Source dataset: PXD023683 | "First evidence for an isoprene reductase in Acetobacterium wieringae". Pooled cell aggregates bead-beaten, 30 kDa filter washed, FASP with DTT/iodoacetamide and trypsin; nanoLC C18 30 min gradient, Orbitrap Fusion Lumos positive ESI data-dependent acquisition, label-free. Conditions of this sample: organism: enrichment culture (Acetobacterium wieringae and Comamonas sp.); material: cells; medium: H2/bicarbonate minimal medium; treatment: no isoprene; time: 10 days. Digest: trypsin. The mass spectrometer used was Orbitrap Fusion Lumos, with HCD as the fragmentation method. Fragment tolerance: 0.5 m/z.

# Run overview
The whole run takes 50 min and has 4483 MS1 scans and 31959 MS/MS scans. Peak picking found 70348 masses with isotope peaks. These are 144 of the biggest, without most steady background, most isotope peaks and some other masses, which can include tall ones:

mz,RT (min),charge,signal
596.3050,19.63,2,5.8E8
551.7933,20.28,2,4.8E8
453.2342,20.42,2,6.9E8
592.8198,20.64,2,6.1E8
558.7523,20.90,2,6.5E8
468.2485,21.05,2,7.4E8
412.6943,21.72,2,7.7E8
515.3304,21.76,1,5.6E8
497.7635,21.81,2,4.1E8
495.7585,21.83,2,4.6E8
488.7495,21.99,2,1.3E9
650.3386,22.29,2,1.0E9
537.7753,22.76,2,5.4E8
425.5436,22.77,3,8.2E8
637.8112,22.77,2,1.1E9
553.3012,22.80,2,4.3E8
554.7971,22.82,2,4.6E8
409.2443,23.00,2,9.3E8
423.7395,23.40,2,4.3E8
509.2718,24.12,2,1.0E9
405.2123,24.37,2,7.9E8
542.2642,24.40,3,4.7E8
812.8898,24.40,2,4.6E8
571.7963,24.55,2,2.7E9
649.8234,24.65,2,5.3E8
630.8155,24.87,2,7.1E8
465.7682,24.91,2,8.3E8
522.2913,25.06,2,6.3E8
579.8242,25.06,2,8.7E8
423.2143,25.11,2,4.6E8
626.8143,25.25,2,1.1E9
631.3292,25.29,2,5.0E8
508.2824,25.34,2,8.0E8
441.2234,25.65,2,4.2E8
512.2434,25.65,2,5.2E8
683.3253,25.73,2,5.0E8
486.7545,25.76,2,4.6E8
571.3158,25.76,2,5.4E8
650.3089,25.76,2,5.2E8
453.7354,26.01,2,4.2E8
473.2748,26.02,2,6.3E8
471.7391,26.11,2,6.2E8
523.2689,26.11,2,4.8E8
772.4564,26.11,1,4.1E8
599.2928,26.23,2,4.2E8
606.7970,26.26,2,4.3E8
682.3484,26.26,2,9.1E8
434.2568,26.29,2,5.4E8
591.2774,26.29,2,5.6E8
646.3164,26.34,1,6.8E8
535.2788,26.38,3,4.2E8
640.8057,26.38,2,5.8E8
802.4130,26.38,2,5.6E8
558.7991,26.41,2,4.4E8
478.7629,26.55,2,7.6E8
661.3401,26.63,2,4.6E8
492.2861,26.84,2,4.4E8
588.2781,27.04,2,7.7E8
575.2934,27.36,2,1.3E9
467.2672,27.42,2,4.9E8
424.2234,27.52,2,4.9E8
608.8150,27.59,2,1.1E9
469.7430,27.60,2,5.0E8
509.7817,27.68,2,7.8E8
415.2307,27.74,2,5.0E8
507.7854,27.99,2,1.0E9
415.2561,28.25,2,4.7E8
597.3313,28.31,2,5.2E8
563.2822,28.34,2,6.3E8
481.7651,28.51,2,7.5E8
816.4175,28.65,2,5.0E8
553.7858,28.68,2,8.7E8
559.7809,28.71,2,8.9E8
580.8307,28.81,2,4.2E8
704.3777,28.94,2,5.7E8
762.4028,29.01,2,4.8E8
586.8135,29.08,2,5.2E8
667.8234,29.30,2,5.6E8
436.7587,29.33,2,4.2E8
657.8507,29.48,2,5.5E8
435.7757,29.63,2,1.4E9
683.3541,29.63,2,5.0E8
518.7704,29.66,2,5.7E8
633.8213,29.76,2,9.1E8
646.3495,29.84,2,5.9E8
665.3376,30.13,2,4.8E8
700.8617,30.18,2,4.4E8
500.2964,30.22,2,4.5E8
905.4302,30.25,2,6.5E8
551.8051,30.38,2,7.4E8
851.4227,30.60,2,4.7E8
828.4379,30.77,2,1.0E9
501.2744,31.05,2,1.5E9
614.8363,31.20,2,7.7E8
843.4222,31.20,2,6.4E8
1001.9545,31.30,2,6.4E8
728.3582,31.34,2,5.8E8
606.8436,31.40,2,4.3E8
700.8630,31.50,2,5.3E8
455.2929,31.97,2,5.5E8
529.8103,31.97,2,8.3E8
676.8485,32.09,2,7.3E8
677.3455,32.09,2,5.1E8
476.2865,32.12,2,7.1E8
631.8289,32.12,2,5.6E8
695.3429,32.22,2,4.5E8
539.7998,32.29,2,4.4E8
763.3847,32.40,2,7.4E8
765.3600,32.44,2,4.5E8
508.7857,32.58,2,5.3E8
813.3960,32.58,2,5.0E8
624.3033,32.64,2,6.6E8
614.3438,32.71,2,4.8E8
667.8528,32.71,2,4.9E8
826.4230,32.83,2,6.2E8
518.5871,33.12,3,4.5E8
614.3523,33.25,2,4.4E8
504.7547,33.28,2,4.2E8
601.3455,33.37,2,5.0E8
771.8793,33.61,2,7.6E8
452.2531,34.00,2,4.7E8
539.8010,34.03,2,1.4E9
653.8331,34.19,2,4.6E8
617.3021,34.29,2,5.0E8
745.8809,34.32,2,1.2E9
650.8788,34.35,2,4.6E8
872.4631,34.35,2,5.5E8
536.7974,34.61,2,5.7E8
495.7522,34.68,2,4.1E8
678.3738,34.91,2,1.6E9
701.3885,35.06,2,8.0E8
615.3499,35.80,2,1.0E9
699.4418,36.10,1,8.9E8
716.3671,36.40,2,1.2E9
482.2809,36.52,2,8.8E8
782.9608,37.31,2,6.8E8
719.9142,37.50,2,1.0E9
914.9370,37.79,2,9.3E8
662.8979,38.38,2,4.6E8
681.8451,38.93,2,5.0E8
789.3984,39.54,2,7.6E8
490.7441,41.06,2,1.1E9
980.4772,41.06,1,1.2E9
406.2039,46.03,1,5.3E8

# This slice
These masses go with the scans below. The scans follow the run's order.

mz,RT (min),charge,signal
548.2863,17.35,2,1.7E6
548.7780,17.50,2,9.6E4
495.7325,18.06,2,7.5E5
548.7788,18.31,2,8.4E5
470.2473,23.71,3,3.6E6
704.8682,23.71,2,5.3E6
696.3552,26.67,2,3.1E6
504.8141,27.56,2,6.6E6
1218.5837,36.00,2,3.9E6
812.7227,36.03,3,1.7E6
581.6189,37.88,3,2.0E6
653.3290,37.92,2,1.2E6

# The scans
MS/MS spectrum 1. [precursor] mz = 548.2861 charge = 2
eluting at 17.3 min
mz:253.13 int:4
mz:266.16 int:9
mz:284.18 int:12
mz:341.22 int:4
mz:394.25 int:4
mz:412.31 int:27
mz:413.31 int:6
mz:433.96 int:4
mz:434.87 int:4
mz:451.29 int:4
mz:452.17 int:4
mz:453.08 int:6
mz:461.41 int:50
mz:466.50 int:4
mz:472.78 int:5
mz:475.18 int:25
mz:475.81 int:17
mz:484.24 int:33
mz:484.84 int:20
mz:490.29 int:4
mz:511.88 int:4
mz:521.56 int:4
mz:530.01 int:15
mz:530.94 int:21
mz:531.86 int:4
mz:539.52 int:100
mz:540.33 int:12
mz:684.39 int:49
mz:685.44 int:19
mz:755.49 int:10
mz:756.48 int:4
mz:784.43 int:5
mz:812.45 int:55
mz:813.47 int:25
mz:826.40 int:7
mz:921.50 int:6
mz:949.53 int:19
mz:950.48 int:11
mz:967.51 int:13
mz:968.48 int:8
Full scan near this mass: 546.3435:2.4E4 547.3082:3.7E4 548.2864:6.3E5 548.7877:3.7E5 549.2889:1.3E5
What it could be:
1. IRNANDAGHK: secure
Peak labels: 253.13 b2-NH3, 266.16 y2-H2O, 284.18 y2, 341.22 y3, 394.25 y4-H2O, 412.31 y4, 413.31 y4 isotope, 475.18 b9²⁺, 539.52 precursor-H2O²⁺, 684.39 b6, 685.44 b6 isotope, 755.49 b7, 756.48 b7 isotope, 784.43 a8, 812.45 b8, 813.47 b8 isotope, 826.40 y8, 921.50 a9, 949.53 b9, 950.48 b9 isotope

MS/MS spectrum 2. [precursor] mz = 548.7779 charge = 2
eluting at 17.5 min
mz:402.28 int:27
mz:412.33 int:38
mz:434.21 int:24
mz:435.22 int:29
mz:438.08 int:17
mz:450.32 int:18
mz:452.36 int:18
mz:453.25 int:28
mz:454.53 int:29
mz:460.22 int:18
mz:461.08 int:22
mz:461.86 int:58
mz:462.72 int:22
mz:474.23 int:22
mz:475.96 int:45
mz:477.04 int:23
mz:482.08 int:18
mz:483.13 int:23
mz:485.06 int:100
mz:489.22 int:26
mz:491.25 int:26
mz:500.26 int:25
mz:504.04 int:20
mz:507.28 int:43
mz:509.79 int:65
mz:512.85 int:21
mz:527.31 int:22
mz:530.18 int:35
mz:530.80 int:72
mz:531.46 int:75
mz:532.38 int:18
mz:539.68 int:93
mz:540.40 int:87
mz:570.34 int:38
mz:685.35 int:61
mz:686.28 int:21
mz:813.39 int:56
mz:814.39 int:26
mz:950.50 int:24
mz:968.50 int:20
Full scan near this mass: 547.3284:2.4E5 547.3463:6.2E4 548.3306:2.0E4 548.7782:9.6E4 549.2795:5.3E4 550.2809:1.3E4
What it could be:
1. IRNAN[Deamidated]DAGHK: uncertain
Peak labels: 412.33 y4, 475.96 b9²⁺, 527.31 y5, 539.68 precursor-H2O²⁺, 570.34 b5, 685.35 b6, 686.28 b6 isotope, 813.39 b8, 814.39 b8 isotope, 950.50 b9

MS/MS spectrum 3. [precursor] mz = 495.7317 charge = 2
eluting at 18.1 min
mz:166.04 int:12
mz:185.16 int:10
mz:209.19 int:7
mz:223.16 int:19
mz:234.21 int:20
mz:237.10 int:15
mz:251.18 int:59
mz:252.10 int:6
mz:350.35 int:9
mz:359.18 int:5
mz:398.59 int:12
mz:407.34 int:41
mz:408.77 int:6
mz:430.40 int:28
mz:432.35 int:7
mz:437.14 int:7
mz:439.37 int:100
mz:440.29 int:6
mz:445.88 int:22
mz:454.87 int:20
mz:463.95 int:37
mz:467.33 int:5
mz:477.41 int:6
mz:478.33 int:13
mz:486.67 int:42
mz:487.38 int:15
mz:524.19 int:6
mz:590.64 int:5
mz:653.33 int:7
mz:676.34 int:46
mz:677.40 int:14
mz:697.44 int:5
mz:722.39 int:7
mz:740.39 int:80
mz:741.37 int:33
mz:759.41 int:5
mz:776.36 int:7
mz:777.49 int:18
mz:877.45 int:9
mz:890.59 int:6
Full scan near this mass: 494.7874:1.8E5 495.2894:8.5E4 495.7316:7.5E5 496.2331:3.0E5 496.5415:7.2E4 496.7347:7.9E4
What it could be:
1. LHSEM[Oxidation]TEK: secure
Peak labels: 223.16 a2, 234.21 b4²⁺ or b2-NH3, 251.18 b2, 359.18 y3-H2O, 430.40 y7-H2O²⁺, 439.37 y7²⁺, 467.33 b4, 486.67 precursor-H2O²⁺, 524.19 y4, 653.33 y5, 697.44 b6-H2O, 722.39 y6-H2O, 740.39 y6, 741.37 y6 isotope, 877.45 y7

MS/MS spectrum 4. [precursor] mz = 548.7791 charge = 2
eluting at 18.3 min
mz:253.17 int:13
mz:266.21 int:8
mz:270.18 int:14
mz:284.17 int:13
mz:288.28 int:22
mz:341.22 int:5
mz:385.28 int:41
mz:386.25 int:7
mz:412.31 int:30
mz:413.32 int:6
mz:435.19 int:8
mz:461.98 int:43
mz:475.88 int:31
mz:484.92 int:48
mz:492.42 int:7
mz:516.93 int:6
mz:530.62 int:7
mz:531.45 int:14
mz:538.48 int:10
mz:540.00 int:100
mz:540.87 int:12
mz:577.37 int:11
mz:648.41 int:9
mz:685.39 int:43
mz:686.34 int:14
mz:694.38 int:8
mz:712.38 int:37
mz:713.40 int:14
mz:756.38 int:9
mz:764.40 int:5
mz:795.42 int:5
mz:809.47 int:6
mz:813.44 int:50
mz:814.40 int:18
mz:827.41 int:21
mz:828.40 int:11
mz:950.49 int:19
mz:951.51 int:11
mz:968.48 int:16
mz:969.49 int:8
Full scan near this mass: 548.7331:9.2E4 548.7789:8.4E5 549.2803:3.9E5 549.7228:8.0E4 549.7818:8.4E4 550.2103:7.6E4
Relative to scan 1, this peptide measures about 0.99 Da heavier. Shared peaks include scan 1's y2, y3 and y4.
What it could be:
1. IRN[Deamidated]ANDAGHK: secure
Peak labels: 253.17 b2-NH3, 266.21 y2-H2O, 270.18 b2, 284.17 y2, 341.22 y3, 385.28 b3, 386.25 b3 isotope, 412.31 y4, 413.32 y4 isotope, 475.88 b9²⁺, 492.42 y9²⁺, 540.00 precursor-H2O²⁺, 685.39 b6, 686.34 b6 isotope, 694.38 y7-H2O, 712.38 y7, 713.40 y7 isotope, 756.38 b7, 795.42 b8-H2O, 809.47 y8-H2O, 813.44 b8, 814.40 b8 isotope, 827.41 y8, 828.40 y8 isotope, 950.49 b9, 951.51 b9 isotope

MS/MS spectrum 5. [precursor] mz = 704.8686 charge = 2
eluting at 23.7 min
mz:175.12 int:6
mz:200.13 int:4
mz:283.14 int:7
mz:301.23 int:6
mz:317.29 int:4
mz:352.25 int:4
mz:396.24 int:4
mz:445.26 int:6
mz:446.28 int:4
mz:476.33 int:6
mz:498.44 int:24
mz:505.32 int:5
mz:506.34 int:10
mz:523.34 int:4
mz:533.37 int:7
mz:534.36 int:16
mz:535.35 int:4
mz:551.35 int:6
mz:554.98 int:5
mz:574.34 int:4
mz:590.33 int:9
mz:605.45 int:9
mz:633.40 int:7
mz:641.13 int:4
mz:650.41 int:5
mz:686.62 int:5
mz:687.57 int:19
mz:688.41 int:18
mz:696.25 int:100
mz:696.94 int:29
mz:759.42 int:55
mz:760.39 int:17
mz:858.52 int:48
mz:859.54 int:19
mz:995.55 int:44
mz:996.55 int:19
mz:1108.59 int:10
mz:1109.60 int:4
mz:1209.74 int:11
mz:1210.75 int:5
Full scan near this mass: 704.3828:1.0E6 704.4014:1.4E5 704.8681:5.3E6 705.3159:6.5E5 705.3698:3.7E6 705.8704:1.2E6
What it could be:
1. QATLHVANQEAAR: secure
Peak labels: 175.12 y1, 200.13 b2, 283.14 b3-H2O, 301.23 b3, 317.29 y3, 396.24 b4-H2O, 446.28 y4, 498.44 y9²⁺, 523.34 a5, 533.37 b5-H2O, 534.36 b5-NH3, 535.35 b5-NH3 isotope, 551.35 b5, 554.98 y10²⁺, 574.34 y5, 605.45 y11²⁺, 633.40 b6-NH3, 641.13 y12²⁺, 650.41 b6, 688.41 y6, 696.25 precursor-H2O²⁺, 759.42 y7, 760.39 y7 isotope, 858.52 y8, 859.54 y8 isotope, 995.55 y9, 996.55 y9 isotope, 1108.59 y10, 1109.60 y10 isotope, 1209.74 y11, 1210.75 y11 isotope

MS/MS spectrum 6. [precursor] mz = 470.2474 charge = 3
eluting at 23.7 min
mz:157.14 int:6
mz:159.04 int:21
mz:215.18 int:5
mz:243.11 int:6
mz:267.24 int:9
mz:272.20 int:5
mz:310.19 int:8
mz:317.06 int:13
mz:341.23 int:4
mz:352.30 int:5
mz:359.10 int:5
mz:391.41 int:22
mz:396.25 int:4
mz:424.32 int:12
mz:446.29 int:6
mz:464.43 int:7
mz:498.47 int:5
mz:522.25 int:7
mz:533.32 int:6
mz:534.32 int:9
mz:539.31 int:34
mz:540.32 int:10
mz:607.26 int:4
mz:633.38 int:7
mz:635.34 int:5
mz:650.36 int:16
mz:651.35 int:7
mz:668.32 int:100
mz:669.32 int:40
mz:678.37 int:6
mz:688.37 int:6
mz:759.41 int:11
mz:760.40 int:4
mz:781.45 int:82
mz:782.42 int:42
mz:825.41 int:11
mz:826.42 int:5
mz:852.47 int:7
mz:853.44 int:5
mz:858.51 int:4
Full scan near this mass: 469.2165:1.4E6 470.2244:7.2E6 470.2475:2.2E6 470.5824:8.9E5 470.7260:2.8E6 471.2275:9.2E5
Same neutral mass as scan 5, at another charge and at about the same time. Shared peaks include that scan's b6, y3, y4, y6, y7, y8 and y9²⁺.
What it could be:
1. QATLHVANQEAAR: secure
Peak labels: 157.14 y1-H2O, 159.04 y3²⁺, 267.24 b5-H2O²⁺, 317.06 y3, 396.25 b4-H2O, 446.29 y4, 464.43 precursor-H2O³⁺, 498.47 y9²⁺, 533.32 b5-H2O, 534.32 b5-NH3, 633.38 b6-NH3, 650.36 b6, 651.35 b6 isotope, 688.37 y6, 759.41 y7, 760.40 y7 isotope, 858.51 y8

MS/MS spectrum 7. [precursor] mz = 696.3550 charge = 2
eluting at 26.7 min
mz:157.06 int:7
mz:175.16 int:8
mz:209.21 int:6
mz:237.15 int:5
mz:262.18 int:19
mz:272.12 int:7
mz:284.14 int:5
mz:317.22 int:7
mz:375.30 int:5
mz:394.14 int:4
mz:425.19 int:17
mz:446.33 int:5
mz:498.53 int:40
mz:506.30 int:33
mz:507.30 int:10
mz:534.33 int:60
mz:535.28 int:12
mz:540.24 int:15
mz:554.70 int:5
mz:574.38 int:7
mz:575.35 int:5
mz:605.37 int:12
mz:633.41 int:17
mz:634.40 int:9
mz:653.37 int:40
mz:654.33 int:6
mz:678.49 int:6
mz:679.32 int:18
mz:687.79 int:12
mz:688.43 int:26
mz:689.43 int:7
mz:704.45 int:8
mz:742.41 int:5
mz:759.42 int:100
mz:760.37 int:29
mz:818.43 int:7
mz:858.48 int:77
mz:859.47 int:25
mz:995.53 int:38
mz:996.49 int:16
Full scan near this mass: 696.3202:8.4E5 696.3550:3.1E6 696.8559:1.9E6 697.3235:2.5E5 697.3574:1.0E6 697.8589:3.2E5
Against scan 6, this peptide measures about 17.02 Da lighter. The peaks in common include that scan's y3, y4, y6, y7, y8 and y9²⁺. Moved by the same mass: that scan's b6 to 633.41.
What it could be:
1. [Gln->pyro-Glu]-QATLHVANQEAAR: secure
Peak labels: 157.06 y1-H2O, 175.16 y1, 284.14 b3, 317.22 y3, 446.33 y4, 498.53 y9²⁺, 506.30 a5, 534.33 b5, 535.28 b5 isotope, 574.38 y5, 605.37 y11²⁺ or a6, 633.41 b6, 634.40 b6 isotope, 688.43 y6, 689.43 y6 isotope, 704.45 b7, 742.41 y7-NH3, 759.42 y7, 760.37 y7 isotope, 818.43 b8, 858.48 y8, 859.47 y8 isotope, 995.53 y9, 996.49 y9 isotope

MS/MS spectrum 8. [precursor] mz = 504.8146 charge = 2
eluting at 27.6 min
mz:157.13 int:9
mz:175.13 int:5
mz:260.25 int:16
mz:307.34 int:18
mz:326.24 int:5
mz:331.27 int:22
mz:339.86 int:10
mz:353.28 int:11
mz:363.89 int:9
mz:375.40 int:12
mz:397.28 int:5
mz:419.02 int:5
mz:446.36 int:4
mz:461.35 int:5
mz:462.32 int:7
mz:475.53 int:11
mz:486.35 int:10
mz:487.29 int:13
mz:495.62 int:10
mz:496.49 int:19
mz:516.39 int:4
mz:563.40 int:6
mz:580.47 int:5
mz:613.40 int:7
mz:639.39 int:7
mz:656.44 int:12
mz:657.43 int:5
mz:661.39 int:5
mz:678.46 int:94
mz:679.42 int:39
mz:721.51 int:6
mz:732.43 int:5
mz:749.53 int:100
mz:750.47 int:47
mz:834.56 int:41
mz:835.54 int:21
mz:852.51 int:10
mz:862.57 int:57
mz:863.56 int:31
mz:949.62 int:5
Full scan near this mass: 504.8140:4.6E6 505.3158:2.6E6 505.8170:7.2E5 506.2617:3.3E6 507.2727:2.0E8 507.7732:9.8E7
What it could be:
1. RPVPIDAIK: secure
Peak labels: 260.25 y2, 331.27 y3, 339.86 b6²⁺, 353.28 b3, 375.40 b7²⁺, 446.36 y4, 495.62 precursor-H2O²⁺, 563.40 b5, 639.39 y6-NH3, 656.44 y6, 657.43 y6 isotope, 661.39 b6-NH3, 678.46 b6, 679.42 b6 isotope, 721.51 a7, 732.43 b7-NH3, 749.53 b7, 750.47 b7 isotope, 834.56 a8 or y8-H2O, 852.51 y8, 862.57 b8, 863.56 b8 isotope

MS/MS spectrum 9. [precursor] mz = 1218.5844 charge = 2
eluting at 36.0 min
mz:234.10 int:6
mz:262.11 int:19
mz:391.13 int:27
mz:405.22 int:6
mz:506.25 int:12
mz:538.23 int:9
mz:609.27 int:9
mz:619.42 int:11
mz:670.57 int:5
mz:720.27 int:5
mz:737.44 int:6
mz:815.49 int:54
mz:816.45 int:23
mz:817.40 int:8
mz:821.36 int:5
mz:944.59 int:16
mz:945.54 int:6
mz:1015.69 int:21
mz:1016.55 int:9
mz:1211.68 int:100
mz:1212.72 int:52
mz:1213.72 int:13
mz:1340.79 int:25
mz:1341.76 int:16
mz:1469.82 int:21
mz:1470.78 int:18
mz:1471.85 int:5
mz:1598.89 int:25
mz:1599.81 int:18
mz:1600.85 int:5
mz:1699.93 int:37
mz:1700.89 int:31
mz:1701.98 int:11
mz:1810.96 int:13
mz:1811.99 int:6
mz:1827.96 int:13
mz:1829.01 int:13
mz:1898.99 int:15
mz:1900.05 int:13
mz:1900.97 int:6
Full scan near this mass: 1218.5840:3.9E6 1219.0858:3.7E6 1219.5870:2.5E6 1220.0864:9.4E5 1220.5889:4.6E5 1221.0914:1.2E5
What it could be:
1. NFEFAQTEEEPVAEPVLTTER: secure
Peak labels: 234.10 a2, 262.11 b2, 391.13 b3, 405.22 y3, 506.25 y4, 538.23 b4, 609.27 b5, 619.42 y5, 720.27 b6-NH3, 737.44 b6, 815.49 y7, 816.45 y7 isotope, 821.36 b7-NH3, 944.59 y8, 945.54 y8 isotope, 1015.69 y9, 1016.55 y9 isotope, 1211.68 y11, 1212.72 y11 isotope, 1340.79 y12, 1341.76 y12 isotope, 1469.82 y13, 1470.78 y13 isotope, 1598.89 y14, 1599.81 y14 isotope, 1699.93 y15, 1700.89 y15 isotope, 1810.96 y16-NH3, 1811.99 y16-NH3 isotope, 1827.96 y16, 1829.01 y16 isotope, 1898.99 y17, 1900.05 y17 isotope

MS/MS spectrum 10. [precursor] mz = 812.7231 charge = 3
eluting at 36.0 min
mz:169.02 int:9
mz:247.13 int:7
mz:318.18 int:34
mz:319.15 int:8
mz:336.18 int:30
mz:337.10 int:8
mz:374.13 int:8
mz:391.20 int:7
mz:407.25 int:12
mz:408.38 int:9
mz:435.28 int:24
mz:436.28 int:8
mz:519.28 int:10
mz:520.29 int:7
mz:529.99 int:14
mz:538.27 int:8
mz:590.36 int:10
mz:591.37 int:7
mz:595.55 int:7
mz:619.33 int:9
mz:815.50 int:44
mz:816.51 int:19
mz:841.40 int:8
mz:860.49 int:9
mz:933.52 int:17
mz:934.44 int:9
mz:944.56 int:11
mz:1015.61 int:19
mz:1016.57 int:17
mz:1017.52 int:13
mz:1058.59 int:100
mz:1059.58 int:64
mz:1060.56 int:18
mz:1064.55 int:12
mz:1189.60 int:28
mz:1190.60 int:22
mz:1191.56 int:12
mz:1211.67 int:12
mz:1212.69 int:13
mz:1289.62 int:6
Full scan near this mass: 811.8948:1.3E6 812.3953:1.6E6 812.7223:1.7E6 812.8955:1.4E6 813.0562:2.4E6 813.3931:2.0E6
The same neutral mass as scan 9, at another charge and at about the same time. Recurring here: scan 9's b3, b4, y5, y7, y8, y9 and y11.
What it could be:
1. NFEFAQTEEEPVAEPVLTTER: probable
Peak labels: 374.13 b3-NH3, 391.20 b3, 538.27 b4, 619.33 y5, 815.50 y7, 816.51 y7 isotope, 944.56 y8, 1015.61 y9, 1211.67 y11

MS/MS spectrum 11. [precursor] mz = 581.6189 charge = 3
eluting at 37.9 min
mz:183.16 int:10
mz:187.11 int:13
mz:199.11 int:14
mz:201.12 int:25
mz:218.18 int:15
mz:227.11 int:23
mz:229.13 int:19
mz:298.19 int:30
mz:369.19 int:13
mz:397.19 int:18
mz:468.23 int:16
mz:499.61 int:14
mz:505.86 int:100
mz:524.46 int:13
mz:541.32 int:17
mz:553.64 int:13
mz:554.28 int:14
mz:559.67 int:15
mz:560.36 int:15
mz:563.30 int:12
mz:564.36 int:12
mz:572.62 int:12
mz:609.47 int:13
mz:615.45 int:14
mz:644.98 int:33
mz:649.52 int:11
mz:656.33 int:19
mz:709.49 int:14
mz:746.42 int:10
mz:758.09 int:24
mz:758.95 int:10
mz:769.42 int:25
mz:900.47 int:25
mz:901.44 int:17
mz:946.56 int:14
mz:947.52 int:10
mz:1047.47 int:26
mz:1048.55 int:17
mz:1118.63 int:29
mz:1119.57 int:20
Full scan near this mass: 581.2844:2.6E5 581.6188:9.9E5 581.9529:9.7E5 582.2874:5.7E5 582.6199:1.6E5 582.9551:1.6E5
What it could be:
1. LDPEAVAFMLDHGEAK: secure
Peak labels: 201.12 a2 or y2-NH3, 218.18 y2, 229.13 b2, 298.19 a3, 505.86 y14³⁺, 524.46 y9²⁺, 541.32 y5, 559.67 y10²⁺, 609.47 y11²⁺, 644.98 y12²⁺, 656.33 y6, 709.49 y13²⁺, 758.09 y14²⁺, 769.42 y7, 900.47 y8, 901.44 y8 isotope, 1047.47 y9, 1048.55 y9 isotope, 1118.63 y10, 1119.57 y10 isotope

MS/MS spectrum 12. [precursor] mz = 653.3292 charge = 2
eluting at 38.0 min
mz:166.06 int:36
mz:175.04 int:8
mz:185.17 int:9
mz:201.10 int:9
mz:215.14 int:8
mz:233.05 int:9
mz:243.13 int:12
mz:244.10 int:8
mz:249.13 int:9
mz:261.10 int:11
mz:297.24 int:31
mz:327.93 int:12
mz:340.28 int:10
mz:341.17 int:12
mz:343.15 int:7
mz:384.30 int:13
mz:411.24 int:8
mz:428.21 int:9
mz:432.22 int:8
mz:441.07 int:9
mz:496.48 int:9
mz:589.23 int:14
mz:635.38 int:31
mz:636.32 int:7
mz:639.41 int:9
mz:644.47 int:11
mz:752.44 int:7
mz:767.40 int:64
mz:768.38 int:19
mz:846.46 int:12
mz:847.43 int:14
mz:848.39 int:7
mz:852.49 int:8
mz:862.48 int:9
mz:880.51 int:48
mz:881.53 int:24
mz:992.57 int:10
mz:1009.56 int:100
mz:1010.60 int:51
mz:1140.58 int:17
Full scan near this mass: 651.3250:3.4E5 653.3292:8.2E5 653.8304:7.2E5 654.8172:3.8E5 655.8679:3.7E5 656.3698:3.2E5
What it could be:
1. KGQNPELIEMF: secure
Peak labels: 166.06 y1, 297.24 y2 or b3-NH3, 327.93 b6²⁺, 384.30 b7²⁺, 411.24 b4-NH3, 428.21 b4, 644.47 precursor-H2O²⁺, 767.40 b7, 768.38 b7 isotope, 852.49 a8, 862.48 b8-H2O, 880.51 b8, 881.53 b8 isotope, 992.57 y8 or b9-NH3, 1009.56 b9, 1010.60 b9 isotope, 1140.58 b10

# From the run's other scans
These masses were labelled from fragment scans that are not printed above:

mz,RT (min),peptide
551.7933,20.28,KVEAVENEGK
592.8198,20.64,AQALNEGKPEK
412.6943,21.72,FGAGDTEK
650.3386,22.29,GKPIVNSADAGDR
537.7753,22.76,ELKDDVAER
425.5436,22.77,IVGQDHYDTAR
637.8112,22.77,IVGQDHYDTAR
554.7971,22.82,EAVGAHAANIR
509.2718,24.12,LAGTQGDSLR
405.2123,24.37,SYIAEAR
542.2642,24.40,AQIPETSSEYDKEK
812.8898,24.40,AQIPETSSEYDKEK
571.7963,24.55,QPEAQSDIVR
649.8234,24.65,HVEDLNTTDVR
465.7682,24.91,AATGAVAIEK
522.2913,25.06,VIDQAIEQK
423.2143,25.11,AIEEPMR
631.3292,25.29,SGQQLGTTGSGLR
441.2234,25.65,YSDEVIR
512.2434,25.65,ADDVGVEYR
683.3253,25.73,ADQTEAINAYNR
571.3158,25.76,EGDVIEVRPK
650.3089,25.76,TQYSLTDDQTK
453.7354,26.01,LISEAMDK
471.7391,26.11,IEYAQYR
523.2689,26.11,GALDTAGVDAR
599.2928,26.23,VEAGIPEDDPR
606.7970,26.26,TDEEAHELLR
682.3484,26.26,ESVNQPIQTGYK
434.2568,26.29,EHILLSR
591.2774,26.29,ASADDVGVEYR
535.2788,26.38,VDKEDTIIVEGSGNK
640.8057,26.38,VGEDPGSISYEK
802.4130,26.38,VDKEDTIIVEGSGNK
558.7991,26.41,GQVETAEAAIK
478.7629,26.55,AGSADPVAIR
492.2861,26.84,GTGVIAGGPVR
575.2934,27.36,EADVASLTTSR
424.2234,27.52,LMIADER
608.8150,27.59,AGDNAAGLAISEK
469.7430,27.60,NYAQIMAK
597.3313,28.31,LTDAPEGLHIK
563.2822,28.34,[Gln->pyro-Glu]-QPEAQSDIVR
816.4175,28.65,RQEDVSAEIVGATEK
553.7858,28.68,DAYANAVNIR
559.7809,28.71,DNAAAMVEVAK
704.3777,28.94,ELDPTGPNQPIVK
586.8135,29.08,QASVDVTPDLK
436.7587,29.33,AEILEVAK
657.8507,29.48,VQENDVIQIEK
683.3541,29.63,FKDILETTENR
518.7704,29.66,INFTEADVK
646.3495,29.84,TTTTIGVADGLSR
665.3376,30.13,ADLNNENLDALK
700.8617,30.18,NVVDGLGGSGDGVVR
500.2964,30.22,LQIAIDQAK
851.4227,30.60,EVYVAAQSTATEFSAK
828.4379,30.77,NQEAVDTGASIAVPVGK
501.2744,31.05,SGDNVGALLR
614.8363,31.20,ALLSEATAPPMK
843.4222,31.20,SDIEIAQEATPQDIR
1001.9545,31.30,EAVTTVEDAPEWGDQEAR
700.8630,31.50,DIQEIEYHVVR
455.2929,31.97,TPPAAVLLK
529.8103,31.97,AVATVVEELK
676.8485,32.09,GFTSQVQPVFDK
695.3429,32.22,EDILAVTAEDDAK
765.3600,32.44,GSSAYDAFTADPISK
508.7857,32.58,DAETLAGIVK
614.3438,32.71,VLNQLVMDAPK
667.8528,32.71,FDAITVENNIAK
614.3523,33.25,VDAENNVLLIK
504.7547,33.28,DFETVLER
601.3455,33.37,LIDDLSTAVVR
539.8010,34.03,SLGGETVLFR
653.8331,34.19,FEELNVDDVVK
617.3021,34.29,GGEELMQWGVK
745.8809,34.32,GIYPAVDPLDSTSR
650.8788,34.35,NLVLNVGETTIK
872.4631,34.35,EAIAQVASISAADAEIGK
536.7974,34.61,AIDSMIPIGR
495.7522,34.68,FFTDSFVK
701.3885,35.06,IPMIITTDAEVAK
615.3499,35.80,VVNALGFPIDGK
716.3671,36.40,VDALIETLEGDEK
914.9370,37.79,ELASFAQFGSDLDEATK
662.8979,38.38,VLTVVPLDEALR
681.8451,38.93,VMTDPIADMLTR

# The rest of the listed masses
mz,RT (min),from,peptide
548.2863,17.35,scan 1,IRNANDAGHK
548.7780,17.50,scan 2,IRNAN[Deamidated]DAGHK (uncertain)
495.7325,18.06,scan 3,LHSEM[Oxidation]TEK
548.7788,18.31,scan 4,IRN[Deamidated]ANDAGHK
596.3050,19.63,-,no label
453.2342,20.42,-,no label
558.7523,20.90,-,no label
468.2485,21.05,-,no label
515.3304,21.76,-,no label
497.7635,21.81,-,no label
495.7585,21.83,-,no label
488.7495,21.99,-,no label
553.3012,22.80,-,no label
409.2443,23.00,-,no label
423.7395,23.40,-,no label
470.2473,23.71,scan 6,QATLHVANQEAAR
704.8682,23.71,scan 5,QATLHVANQEAAR
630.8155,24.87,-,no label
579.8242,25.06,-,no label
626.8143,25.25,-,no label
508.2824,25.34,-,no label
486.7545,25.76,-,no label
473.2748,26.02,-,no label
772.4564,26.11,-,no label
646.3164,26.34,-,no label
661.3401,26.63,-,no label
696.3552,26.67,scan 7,[Gln->pyro-Glu]-QATLHVANQEAAR
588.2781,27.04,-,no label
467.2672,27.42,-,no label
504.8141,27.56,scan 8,RPVPIDAIK
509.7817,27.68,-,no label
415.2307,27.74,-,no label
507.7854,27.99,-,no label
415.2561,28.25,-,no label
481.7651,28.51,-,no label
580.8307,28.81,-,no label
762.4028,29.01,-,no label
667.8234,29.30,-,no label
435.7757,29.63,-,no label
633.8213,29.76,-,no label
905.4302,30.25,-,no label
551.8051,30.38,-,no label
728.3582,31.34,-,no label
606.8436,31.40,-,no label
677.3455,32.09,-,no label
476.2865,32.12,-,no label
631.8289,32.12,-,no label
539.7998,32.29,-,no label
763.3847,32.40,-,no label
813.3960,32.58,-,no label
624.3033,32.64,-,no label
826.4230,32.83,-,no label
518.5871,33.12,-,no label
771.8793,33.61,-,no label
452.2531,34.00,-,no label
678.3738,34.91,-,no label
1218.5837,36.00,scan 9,NFEFAQTEEEPVAEPVLTTER
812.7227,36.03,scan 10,NFEFAQTEEEPVAEPVLTTER
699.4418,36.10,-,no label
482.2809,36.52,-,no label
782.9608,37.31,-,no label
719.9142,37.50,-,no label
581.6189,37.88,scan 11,LDPEAVAFMLDHGEAK
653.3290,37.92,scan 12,KGQNPELIEMF
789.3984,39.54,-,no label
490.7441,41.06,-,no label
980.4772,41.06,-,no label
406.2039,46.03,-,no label